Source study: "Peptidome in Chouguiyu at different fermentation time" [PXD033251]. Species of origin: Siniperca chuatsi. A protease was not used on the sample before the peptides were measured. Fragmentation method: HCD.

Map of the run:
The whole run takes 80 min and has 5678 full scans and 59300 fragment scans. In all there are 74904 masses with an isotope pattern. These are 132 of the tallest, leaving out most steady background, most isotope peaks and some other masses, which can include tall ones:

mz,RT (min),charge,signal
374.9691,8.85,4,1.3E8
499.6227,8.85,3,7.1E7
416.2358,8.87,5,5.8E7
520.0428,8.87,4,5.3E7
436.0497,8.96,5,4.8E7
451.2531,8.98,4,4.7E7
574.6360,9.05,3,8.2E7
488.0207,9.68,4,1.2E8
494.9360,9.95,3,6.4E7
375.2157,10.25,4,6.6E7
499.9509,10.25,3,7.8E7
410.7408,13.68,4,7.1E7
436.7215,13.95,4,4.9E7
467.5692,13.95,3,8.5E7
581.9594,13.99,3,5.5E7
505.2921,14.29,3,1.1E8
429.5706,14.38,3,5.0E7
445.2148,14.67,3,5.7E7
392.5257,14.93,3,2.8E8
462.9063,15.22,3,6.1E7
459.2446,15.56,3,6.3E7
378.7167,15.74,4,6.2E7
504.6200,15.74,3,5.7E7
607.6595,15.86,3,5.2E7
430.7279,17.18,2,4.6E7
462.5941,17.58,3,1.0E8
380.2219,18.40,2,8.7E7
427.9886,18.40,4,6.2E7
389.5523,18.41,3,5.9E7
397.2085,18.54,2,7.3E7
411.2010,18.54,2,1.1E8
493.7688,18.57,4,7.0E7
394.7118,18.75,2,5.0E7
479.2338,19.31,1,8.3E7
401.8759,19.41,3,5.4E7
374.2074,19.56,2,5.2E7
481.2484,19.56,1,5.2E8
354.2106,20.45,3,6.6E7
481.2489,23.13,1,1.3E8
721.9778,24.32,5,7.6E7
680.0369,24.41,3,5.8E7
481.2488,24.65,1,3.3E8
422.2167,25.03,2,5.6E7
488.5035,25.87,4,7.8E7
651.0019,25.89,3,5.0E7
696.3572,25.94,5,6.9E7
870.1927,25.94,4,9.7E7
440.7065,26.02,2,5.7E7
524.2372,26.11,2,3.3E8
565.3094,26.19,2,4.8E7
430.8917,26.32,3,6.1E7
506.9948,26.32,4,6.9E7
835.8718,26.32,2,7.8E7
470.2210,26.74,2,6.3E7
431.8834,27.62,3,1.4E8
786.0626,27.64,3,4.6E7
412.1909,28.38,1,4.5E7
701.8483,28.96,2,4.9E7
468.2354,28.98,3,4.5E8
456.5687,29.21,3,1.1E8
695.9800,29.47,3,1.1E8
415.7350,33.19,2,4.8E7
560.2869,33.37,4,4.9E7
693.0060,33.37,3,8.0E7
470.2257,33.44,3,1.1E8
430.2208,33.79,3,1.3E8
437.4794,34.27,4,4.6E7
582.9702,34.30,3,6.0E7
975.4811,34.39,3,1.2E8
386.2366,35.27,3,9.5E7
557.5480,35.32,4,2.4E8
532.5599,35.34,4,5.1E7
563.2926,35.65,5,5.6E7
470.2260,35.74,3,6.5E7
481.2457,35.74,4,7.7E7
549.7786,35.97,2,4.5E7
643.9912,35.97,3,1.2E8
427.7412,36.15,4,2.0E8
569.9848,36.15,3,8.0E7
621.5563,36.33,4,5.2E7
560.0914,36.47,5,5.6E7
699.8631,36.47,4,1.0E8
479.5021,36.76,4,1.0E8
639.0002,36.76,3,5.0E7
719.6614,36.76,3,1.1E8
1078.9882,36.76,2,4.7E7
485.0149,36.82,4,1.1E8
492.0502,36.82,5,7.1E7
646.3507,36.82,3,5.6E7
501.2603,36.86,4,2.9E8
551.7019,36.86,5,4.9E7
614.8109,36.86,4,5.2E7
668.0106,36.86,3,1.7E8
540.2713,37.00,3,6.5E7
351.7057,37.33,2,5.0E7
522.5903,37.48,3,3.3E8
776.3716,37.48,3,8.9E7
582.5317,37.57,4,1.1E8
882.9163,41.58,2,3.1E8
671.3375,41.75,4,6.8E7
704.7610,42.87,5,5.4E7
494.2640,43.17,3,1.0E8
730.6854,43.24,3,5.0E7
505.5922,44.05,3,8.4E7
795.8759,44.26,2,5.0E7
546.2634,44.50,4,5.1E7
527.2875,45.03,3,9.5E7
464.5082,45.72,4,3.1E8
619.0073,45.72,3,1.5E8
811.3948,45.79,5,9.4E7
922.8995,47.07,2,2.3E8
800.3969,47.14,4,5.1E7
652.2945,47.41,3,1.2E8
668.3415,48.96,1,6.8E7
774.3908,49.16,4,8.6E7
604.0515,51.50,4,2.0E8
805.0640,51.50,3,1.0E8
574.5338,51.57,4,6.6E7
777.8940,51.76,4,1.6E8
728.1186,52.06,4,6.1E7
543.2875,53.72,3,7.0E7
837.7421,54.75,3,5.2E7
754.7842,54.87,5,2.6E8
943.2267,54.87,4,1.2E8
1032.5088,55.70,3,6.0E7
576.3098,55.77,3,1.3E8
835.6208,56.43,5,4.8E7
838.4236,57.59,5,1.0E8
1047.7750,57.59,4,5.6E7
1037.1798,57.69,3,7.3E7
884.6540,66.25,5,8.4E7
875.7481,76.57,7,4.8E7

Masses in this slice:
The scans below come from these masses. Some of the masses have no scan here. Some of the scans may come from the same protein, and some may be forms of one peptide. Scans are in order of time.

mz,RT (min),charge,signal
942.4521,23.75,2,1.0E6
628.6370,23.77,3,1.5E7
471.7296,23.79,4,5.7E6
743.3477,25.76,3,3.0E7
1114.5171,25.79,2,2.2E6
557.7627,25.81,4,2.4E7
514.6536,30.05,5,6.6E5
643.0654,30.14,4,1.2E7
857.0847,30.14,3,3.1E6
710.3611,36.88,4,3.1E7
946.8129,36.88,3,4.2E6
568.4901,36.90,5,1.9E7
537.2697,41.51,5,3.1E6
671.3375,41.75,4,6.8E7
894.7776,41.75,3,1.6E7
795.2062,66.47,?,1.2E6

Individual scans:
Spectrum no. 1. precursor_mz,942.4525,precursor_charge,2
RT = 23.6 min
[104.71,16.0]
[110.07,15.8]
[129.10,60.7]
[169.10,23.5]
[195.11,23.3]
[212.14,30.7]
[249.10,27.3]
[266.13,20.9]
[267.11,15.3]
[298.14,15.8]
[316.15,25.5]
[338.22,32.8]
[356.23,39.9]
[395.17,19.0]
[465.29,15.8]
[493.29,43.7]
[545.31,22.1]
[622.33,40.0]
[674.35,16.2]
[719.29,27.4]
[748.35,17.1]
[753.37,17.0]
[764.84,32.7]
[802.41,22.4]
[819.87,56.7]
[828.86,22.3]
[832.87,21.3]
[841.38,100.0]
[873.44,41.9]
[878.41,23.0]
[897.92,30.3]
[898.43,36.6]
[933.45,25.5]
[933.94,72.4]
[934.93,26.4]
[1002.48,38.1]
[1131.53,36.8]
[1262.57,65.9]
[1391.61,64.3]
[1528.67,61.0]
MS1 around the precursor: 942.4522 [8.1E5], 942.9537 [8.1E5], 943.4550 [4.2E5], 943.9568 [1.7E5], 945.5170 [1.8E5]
Assigned peaks: {"y5": 545.31, "y6": 674.35, "y7": 802.41, "y8": 873.44, "y9": 1002.48, "y10": 1131.53, "y11": 1262.57, "y12": 1391.61, "y13": 1528.67, "y13 2+": 764.84, "y14 2+": 828.86, "y15 2+": 878.41, "b3": 356.23, "b4": 493.29, "b5": 622.33, "b6": 753.37, "b12 2+": 748.35, "b14 2+": 841.38, "b15 2+": 897.92, "y14-H2O 2+": 819.87, "b3-H2O": 338.22, "b14-NH3 2+": 832.87, "a4": 465.29, "precursor-H2O 2+": 933.45, "precursor-NH3 2+": 933.94, "internal HE-H2O": 249.10, "internal QH": 266.13, "internal HE": 267.11, "internal QHE": 395.17, "immonium H": 110.07, "b15 2+ M+1": 898.43}
Candidates, best first:
* KVQHEMEEAQERADIA	secure
Source protein: Fast skeletal muscle myosin heavy chain isoform 3 (G0YU50, Siniperca chuatsi)

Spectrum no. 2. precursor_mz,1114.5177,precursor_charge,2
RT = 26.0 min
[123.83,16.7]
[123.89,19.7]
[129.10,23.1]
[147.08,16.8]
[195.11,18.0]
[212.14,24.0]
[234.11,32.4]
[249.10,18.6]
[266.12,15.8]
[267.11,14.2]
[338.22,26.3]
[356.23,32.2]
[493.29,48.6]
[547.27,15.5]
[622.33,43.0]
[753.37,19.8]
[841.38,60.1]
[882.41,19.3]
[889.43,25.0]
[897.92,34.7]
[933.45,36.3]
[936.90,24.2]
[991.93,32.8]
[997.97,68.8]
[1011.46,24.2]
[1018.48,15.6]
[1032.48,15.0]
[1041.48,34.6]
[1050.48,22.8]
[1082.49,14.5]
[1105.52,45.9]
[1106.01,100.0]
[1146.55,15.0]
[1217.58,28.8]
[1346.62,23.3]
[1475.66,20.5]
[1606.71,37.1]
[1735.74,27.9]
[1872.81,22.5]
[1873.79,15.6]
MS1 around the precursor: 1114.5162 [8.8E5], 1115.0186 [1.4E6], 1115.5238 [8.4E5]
Relative to scan 1, the neutral mass is about 344.13 Da heavier. The peaks in common include scan 1's b3, b4, b5, b6, b14 2+ and b15 2+. Moved by the same mass: scan 1's y5 to 889.43 (y8 here), y6 to 1018.48 (y9 here), y7 to 1146.55 (y10 here), y8 to 1217.58 (y11 here), y9 to 1346.62 (y12 here).
Assigned peaks: {"y1": 147.08, "y2": 234.11, "y5": 547.27, "y8": 889.43, "y9": 1018.48, "y10": 1146.55, "y11": 1217.58, "y12": 1346.62, "y13": 1475.66, "y14": 1606.71, "y15": 1735.74, "y16": 1872.81, "y16 2+": 936.90, "y18 2+": 1050.48, "b3": 356.23, "b4": 493.29, "b5": 622.33, "b6": 753.37, "b7": 882.41, "b8": 1011.46, "b9": 1082.49, "b14 2+": 841.38, "b15 2+": 897.92, "b16 2+": 933.45, "b17 2+": 997.97, "b18 2+": 1041.48, "y17-H2O 2+": 991.93, "b3-H2O": 338.22, "b18-H2O 2+": 1032.48, "precursor-H2O 2+": 1105.52, "precursor-NH3 2+": 1106.01, "internal HE-H2O": 249.10, "internal QH": 266.12, "internal HE": 267.11}
Candidates, best first:
* KVQHEMEEAQERADIAESQ	secure
Source protein: Fast skeletal muscle myosin heavy chain isoform 3 (G0YU50, Siniperca chuatsi)

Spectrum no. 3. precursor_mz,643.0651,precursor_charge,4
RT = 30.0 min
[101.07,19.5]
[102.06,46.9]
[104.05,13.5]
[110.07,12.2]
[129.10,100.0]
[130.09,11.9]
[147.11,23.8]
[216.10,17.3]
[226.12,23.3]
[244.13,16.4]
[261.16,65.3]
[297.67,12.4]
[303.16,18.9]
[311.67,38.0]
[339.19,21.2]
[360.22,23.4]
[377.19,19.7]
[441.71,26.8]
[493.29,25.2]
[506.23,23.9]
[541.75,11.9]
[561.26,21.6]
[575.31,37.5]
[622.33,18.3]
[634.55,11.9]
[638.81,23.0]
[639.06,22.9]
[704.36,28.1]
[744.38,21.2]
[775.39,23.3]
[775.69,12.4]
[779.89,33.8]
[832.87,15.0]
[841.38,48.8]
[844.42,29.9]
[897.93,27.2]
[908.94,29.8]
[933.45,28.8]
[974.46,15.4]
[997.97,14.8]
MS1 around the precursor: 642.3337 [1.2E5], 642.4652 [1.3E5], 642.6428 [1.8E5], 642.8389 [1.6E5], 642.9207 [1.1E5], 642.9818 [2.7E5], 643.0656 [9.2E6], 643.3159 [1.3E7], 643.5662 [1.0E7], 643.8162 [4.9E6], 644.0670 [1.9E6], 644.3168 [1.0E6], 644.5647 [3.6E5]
Compared with scan 2, this peptide measures about 341.21 Da heavier. Shared peaks include that scan's b4, b5, b14 2+, b15 2+, b16 2+ and b17 2+. Moved by the same mass: that scan's y2 to 575.31 (y5 here).
Assigned peaks: {"y1": 147.11, "y2": 261.16, "y3": 360.22, "y5": 575.31, "y6": 704.36, "y7": 775.39, "y13 2+": 744.38, "y14 2+": 779.89, "y15 2+": 844.42, "y16 2+": 908.94, "y17 2+": 974.46, "b4": 493.29, "b5": 622.33, "b5 2+": 311.67, "b6 2+": 377.19, "b7 2+": 441.71, "b8 2+": 506.23, "b9 2+": 541.75, "b14 2+": 841.38, "b14 3+": 561.26, "b15 2+": 897.93, "b16 2+": 933.45, "b17 2+": 997.97, "y1-H2O": 129.10, "y1-NH3": 130.09, "y2-NH3": 244.13, "b5-NH3 2+": 303.16, "b14-NH3 2+": 832.87, "precursor-NH3 4+": 638.81, "internal SQ": 216.10, "immonium Q": 101.07, "immonium E": 102.06, "immonium M": 104.05, "immonium H": 110.07, "precursor-NH3 4+ M+1": 639.06}
Candidates, best first:
* KVQHEMEEAQERADIAESQVNK	secure
Source protein: Fast skeletal muscle myosin heavy chain isoform 3 (G0YU50, Siniperca chuatsi)

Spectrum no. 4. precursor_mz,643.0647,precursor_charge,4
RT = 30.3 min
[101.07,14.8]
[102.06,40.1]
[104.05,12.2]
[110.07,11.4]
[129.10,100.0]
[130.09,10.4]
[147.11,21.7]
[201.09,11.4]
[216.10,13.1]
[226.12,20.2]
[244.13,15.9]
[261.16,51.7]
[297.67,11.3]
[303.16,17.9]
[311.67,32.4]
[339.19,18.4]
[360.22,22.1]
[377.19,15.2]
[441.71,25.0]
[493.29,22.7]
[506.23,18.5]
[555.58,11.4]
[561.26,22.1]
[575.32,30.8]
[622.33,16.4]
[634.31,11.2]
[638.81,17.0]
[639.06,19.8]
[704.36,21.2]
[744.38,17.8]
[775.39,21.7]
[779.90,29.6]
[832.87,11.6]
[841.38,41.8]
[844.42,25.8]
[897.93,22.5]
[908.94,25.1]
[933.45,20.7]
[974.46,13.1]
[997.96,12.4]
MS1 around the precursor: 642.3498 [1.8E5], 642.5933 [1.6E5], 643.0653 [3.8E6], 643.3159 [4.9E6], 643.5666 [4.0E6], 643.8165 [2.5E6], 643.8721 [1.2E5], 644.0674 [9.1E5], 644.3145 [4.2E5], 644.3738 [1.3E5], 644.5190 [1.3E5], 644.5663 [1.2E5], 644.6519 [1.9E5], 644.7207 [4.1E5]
Same precursor as scan 3 and at about the same time. The peaks in common include scan 3's y5, y6, y7, y13 2+, y14 2+, y15 2+, y16 2+ and y17 2+.
Assigned peaks: {"y1": 147.11, "y2": 261.16, "y3": 360.22, "y5": 575.32, "y6": 704.36, "y7": 775.39, "y13 2+": 744.38, "y14 2+": 779.90, "y15 2+": 844.42, "y16 2+": 908.94, "y17 2+": 974.46, "b4": 493.29, "b5": 622.33, "b5 2+": 311.67, "b6 2+": 377.19, "b7 2+": 441.71, "b8 2+": 506.23, "b14 2+": 841.38, "b14 3+": 561.26, "b15 2+": 897.93, "b16 2+": 933.45, "b17 2+": 997.96, "y1-H2O": 129.10, "y1-NH3": 130.09, "y2-NH3": 244.13, "b5-NH3 2+": 303.16, "b14-NH3 2+": 832.87, "precursor-NH3 4+": 638.81, "internal EA": 201.09, "internal SQ": 216.10, "immonium Q": 101.07, "immonium E": 102.06, "immonium M": 104.05, "immonium H": 110.07, "precursor-NH3 4+ M+1": 639.06}
Candidates, best first:
* KVQHEMEEAQERADIAESQVNK	secure
Source protein: Fast skeletal muscle myosin heavy chain isoform 3 (G0YU50, Siniperca chuatsi)

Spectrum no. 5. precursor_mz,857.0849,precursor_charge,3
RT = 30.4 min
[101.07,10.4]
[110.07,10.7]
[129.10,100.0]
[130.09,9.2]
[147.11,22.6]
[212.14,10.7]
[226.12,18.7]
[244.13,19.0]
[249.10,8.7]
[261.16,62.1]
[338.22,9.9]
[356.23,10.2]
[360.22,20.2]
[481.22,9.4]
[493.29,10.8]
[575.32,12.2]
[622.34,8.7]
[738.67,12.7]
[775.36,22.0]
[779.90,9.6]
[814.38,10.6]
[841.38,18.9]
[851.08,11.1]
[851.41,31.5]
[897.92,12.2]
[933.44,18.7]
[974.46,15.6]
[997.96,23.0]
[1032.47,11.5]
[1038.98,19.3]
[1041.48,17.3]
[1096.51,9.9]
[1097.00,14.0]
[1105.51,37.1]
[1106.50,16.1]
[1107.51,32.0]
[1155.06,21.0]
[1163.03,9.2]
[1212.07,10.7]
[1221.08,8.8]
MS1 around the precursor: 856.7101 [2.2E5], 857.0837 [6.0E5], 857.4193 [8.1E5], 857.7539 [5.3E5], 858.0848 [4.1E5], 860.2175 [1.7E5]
Same neutral mass as scan 3, in a different charge state and at about the same time. Recurring here: that scan's b16 2+, b17 2+, y1, y2, y3, y5, y14 2+ and y17 2+.
Assigned peaks: {"y1": 147.11, "y2": 261.16, "y3": 360.22, "y5": 575.32, "y14 2+": 779.90, "y17 2+": 974.46, "y18 2+": 1038.98, "y19 2+": 1107.51, "y19 3+": 738.67, "y21 2+": 1221.08, "y21 3+": 814.38, "b3": 356.23, "b4": 493.29, "b5": 622.34, "b14 2+": 841.38, "b15 2+": 897.92, "b16 2+": 933.44, "b17 2+": 997.96, "b18 2+": 1041.48, "b19 2+": 1105.51, "b20 2+": 1155.06, "b21 2+": 1212.07, "y1-H2O": 129.10, "y1-NH3": 130.09, "y2-NH3": 244.13, "y20-NH3 2+": 1163.03, "b3-H2O": 338.22, "b13-NH3 2+": 775.36, "b18-H2O 2+": 1032.47, "b19-H2O 2+": 1096.51, "b19-NH3 2+": 1097.00, "precursor-H2O 3+": 851.08, "precursor-NH3 3+": 851.41, "immonium Q": 101.07, "immonium H": 110.07}
Candidates, best first:
* KVQHEMEEAQERADIAESQVNK	secure
Source protein: Fast skeletal muscle myosin heavy chain isoform 3 (G0YU50, Siniperca chuatsi)

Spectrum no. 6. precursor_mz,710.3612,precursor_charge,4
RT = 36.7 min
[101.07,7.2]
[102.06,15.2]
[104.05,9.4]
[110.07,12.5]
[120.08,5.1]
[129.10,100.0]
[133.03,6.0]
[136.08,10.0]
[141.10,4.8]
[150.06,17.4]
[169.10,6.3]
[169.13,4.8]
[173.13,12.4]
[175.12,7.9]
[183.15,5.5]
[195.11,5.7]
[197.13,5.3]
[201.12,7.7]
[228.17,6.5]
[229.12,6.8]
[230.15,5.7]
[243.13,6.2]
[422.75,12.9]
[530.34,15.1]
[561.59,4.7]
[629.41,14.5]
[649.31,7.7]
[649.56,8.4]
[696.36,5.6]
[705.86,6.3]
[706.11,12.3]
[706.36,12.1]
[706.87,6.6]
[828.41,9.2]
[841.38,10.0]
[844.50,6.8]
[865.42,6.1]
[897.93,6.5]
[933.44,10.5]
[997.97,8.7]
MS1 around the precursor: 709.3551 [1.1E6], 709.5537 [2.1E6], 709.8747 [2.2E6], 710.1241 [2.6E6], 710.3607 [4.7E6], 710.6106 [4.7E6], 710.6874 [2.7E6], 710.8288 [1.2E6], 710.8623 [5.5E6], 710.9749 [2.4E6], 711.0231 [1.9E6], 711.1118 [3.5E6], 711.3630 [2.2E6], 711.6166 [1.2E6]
Relative to scan 5, the neutral mass is about 269.18 Da heavier. The peaks in common include that scan's b14 2+, b15 2+, b16 2+ and b17 2+. Moved by the same mass, divided by the ion's charge: scan 5's y2 to 530.34 (y4 here), y3 to 629.41 (y5 here), y5 to 844.50 (y7 here), y19 3+ to 828.41 (y21 3+ here).
Assigned peaks: {"y1": 175.12, "y4": 530.34, "y5": 629.41, "y7": 844.50, "y7 2+": 422.75, "y21 3+": 828.41, "b2": 228.17, "b14 2+": 841.38, "b15 2+": 897.93, "b16 2+": 933.44, "b17 2+": 997.97, "precursor-H2O 4+": 705.86, "precursor-NH3 4+": 706.11, "immonium Q": 101.07, "immonium E": 102.06, "immonium M": 104.05, "immonium H": 110.07, "precursor-NH3 4+ M+1": 706.36}
Candidates, best first:
* KVQHEMEEAQERADIAESQVNKLR	probable
Source protein: Fast skeletal muscle myosin heavy chain isoform 3 (G0YU50, Siniperca chuatsi)

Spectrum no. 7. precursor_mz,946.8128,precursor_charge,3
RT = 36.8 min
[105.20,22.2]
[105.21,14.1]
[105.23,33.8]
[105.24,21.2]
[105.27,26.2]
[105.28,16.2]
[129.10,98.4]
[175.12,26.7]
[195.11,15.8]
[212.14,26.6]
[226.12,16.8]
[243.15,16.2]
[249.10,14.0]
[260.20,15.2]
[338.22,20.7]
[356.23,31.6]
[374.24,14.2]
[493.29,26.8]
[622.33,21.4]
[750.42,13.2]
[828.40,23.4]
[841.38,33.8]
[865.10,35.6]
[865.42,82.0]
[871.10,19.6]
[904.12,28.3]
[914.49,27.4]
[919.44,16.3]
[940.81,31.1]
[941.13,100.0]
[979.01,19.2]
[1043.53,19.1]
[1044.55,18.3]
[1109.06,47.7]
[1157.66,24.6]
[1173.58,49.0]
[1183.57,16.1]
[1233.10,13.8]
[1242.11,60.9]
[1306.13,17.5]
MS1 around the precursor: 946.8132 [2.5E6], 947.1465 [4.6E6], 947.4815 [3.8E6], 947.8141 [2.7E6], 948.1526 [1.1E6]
The same neutral mass as scan 6, at another charge and at about the same time. Shared peaks include scan 6's b14 2+, y1 and y21 3+.
Assigned peaks: {"y1": 175.12, "y10": 1157.66, "y13 2+": 750.42, "y16 2+": 914.49, "y17 2+": 979.01, "y18 2+": 1043.53, "y19 2+": 1109.06, "y20 2+": 1173.58, "y21 2+": 1242.11, "y21 3+": 828.40, "y22 2+": 1306.13, "y23 3+": 904.12, "b3": 356.23, "b4": 493.29, "b5": 622.33, "b14 2+": 841.38, "y21-H2O 2+": 1233.10, "b3-H2O": 338.22, "precursor-H2O 3+": 940.81, "precursor-NH3 3+": 941.13, "internal NK": 243.15}
Candidates, best first:
* KVQHEMEEAQERADIAESQVNKLR	probable
Source protein: Fast skeletal muscle myosin heavy chain isoform 3 (G0YU50, Siniperca chuatsi)

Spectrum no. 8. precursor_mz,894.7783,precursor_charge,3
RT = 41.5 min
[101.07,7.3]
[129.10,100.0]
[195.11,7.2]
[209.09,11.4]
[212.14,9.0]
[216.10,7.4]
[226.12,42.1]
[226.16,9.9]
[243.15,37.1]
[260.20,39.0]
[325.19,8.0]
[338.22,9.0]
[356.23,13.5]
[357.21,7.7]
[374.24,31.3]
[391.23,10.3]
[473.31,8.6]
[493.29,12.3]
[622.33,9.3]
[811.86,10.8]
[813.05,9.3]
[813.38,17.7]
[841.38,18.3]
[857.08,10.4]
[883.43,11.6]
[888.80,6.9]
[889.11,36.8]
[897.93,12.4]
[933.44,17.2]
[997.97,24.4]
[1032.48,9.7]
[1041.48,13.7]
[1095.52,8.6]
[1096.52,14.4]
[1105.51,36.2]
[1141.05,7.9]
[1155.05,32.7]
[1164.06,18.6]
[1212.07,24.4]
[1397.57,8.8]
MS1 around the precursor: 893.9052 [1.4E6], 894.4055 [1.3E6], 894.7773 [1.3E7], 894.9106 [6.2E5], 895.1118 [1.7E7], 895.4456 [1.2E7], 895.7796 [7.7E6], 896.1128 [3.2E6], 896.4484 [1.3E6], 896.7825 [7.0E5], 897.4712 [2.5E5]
Against scan 5, this peptide measures about 113.08 Da heavier. Recurring here: that scan's b14 2+, b15 2+, b16 2+, b17 2+, b18 2+, b19 2+, b20 2+ and b21 2+. Shifted by that mass, divided by the ion's charge: scan 5's y1 to 260.20 (y2 here), y2 to 374.24 (y3 here), y3 to 473.31 (y4 here), y18 2+ to 1095.52 (y19 2+ here), y19 2+ to 1164.06 (y20 2+ here).
Assigned peaks: {"y2": 260.20, "y3": 374.24, "y4": 473.31, "y19 2+": 1095.52, "y20 2+": 1164.06, "b3": 356.23, "b4": 493.29, "b5": 622.33, "b14 2+": 841.38, "b15 2+": 897.93, "b16 2+": 933.44, "b17 2+": 997.97, "b18 2+": 1041.48, "b19 2+": 1105.51, "b20 2+": 1155.05, "b21 2+": 1212.07, "y3-NH3": 357.21, "b3-H2O": 338.22, "b18-H2O 2+": 1032.48, "b19-H2O 2+": 1096.52, "precursor-NH3 3+": 889.11, "internal SQ": 216.10, "internal NK": 243.15, "immonium Q": 101.07}
Candidates, best first:
* KVQHEMEEAQERADIAESQVNKL	secure
Source protein: Fast skeletal muscle myosin heavy chain isoform 3 (G0YU50, Siniperca chuatsi)

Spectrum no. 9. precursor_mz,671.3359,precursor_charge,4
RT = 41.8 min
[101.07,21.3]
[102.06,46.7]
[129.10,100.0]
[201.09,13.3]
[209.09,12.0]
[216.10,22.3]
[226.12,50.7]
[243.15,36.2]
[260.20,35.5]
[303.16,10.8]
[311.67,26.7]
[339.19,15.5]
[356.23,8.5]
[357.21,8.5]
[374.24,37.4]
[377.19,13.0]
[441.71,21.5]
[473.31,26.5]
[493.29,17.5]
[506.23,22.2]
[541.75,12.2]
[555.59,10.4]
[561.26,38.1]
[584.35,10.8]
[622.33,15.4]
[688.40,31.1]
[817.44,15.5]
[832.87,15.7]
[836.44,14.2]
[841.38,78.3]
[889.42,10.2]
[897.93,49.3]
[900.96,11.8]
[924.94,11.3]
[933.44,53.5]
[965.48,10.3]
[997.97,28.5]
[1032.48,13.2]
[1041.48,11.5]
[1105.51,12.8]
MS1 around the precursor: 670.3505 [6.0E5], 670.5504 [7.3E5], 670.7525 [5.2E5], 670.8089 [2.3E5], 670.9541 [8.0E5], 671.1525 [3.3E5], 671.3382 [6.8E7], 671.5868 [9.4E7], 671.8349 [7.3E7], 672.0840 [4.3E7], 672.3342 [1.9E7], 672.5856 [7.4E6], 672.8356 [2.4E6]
Same neutral mass as scan 8, at another charge and at about the same time. Shared peaks include that scan's b15 2+, b16 2+, b17 2+, b18 2+, b19 2+, y2, y3 and y4.
Assigned peaks: {"y2": 260.20, "y3": 374.24, "y4": 473.31, "y6": 688.40, "y7": 817.44, "y15 2+": 836.44, "y16 2+": 900.96, "y17 2+": 965.48, "b3": 356.23, "b4": 493.29, "b5": 622.33, "b5 2+": 311.67, "b6 2+": 377.19, "b7 2+": 441.71, "b8 2+": 506.23, "b9 2+": 541.75, "b14 2+": 841.38, "b14 3+": 561.26, "b15 2+": 897.93, "b16 2+": 933.44, "b17 2+": 997.97, "b18 2+": 1041.48, "b19 2+": 1105.51, "y3-NH3": 357.21, "y5-NH3": 584.35, "b5-NH3 2+": 303.16, "b14-NH3 2+": 832.87, "b15-NH3 2+": 889.42, "b16-NH3 2+": 924.94, "b18-H2O 2+": 1032.48, "internal EA": 201.09, "internal SQ": 216.10, "internal NK": 243.15, "immonium Q": 101.07, "immonium E": 102.06}
Candidates, best first:
* KVQHEMEEAQERADIAESQVNKL	secure
Source protein: Fast skeletal muscle myosin heavy chain isoform 3 (G0YU50, Siniperca chuatsi)

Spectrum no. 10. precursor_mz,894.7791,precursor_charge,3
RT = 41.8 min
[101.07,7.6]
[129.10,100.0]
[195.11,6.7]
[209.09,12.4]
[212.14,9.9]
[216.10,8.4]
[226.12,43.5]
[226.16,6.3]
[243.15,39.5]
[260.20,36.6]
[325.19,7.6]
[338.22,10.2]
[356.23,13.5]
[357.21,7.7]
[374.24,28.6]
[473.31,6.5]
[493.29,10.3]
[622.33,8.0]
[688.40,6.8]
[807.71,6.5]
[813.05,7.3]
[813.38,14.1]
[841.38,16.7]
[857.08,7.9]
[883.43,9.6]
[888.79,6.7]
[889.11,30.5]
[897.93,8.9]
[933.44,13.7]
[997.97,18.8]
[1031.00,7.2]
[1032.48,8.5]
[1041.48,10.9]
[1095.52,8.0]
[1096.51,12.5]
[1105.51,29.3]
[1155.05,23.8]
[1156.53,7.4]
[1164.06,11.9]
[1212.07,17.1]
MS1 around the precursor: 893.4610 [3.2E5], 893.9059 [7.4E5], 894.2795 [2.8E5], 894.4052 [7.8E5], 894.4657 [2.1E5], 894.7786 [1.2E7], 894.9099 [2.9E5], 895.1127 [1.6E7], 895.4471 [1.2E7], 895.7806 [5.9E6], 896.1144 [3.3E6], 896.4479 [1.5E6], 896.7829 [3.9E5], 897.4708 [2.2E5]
The same neutral mass as scan 9, at another charge and at about the same time. Recurring here: scan 9's b16 2+, b17 2+, b18 2+, b19 2+, y2, y3, y4 and y6.
Assigned peaks: {"y2": 260.20, "y3": 374.24, "y4": 473.31, "y6": 688.40, "y18 2+": 1031.00, "y19 2+": 1095.52, "y20 2+": 1164.06, "b3": 356.23, "b4": 493.29, "b5": 622.33, "b14 2+": 841.38, "b15 2+": 897.93, "b16 2+": 933.44, "b17 2+": 997.97, "b18 2+": 1041.48, "b19 2+": 1105.51, "b20 2+": 1155.05, "b21 2+": 1212.07, "y3-NH3": 357.21, "b3-H2O": 338.22, "b18-H2O 2+": 1032.48, "b19-H2O 2+": 1096.51, "precursor-NH3 3+": 889.11, "internal SQ": 216.10, "internal NK": 243.15, "immonium Q": 101.07}
Candidates, best first:
* KVQHEMEEAQERADIAESQVNKL	secure
Source protein: Fast skeletal muscle myosin heavy chain isoform 3 (G0YU50, Siniperca chuatsi)

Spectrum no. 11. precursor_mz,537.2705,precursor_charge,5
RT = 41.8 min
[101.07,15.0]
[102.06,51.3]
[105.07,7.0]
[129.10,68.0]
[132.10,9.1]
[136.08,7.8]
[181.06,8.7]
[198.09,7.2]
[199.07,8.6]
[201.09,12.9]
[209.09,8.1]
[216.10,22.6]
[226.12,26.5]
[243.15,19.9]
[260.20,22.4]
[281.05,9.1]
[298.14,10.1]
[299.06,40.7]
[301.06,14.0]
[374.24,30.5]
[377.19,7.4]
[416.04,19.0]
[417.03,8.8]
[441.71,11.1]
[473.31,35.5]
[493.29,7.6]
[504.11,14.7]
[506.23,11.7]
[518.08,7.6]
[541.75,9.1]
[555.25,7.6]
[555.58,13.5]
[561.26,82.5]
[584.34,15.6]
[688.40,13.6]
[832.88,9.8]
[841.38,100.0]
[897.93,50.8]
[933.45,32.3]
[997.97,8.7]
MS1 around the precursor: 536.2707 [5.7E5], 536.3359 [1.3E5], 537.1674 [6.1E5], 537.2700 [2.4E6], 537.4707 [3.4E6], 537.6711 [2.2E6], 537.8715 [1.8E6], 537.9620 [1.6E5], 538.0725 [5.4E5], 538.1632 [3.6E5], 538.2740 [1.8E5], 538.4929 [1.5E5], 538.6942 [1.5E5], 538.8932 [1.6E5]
The same neutral mass as scan 10, in a different charge state and at about the same time. Shared peaks include that scan's b14 2+, b15 2+, b16 2+, b17 2+, y2, y3, y4 and y6.
Assigned peaks: {"y1": 132.10, "y2": 260.20, "y3": 374.24, "y4": 473.31, "y6": 688.40, "b4": 493.29, "b6 2+": 377.19, "b7 2+": 441.71, "b8 2+": 506.23, "b9 2+": 541.75, "b14 2+": 841.38, "b14 3+": 561.26, "b15 2+": 897.93, "b16 2+": 933.45, "b17 2+": 997.97, "y5-NH3": 584.34, "b14-NH3 2+": 832.88, "internal SQ-H2O": 198.09, "internal EA": 201.09, "internal SQ": 216.10, "internal NK": 243.15, "immonium Q": 101.07, "immonium E": 102.06}
Candidates, best first:
* KVQHEMEEAQERADIAESQVNKL	secure
Source protein: Fast skeletal muscle myosin heavy chain isoform 3 (G0YU50, Siniperca chuatsi)

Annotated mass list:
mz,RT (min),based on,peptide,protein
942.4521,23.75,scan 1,KVQHEMEEAQERADIA,Fast skeletal muscle myosin heavy chain isoform 3 (G0YU50)
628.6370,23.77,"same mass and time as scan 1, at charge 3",KVQHEMEEAQERADIA,Fast skeletal muscle myosin heavy chain isoform 3 (G0YU50)
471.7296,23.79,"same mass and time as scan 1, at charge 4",KVQHEMEEAQERADIA,Fast skeletal muscle myosin heavy chain isoform 3 (G0YU50)
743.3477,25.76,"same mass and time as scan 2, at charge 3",KVQHEMEEAQERADIAESQ,Fast skeletal muscle myosin heavy chain isoform 3 (G0YU50)
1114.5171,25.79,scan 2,KVQHEMEEAQERADIAESQ,Fast skeletal muscle myosin heavy chain isoform 3 (G0YU50)
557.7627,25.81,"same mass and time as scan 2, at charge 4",KVQHEMEEAQERADIAESQ,Fast skeletal muscle myosin heavy chain isoform 3 (G0YU50)
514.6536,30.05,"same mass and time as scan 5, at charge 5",KVQHEMEEAQERADIAESQVNK,Fast skeletal muscle myosin heavy chain isoform 3 (G0YU50)
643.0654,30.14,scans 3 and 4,KVQHEMEEAQERADIAESQVNK,Fast skeletal muscle myosin heavy chain isoform 3 (G0YU50)
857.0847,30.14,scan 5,KVQHEMEEAQERADIAESQVNK,Fast skeletal muscle myosin heavy chain isoform 3 (G0YU50)
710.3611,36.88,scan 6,KVQHEMEEAQERADIAESQVNKLR,Fast skeletal muscle myosin heavy chain isoform 3 (G0YU50)
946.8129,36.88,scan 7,KVQHEMEEAQERADIAESQVNKLR,Fast skeletal muscle myosin heavy chain isoform 3 (G0YU50)
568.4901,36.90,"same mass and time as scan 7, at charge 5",KVQHEMEEAQERADIAESQVNKLR,Fast skeletal muscle myosin heavy chain isoform 3 (G0YU50)
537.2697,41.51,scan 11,KVQHEMEEAQERADIAESQVNKL,Fast skeletal muscle myosin heavy chain isoform 3 (G0YU50)
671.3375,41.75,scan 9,KVQHEMEEAQERADIAESQVNKL,Fast skeletal muscle myosin heavy chain isoform 3 (G0YU50)
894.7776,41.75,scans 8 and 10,KVQHEMEEAQERADIAESQVNKL,Fast skeletal muscle myosin heavy chain isoform 3 (G0YU50)
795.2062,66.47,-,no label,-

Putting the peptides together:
- Scans 1, 2, 3, 4, 5, 6, 7, 8, 9, 10 and 11: 5 peptides of Fast skeletal muscle myosin heavy chain isoform 3 (G0YU50, Siniperca chuatsi). These scans cover residues 1901-1924 of its 1937 residues.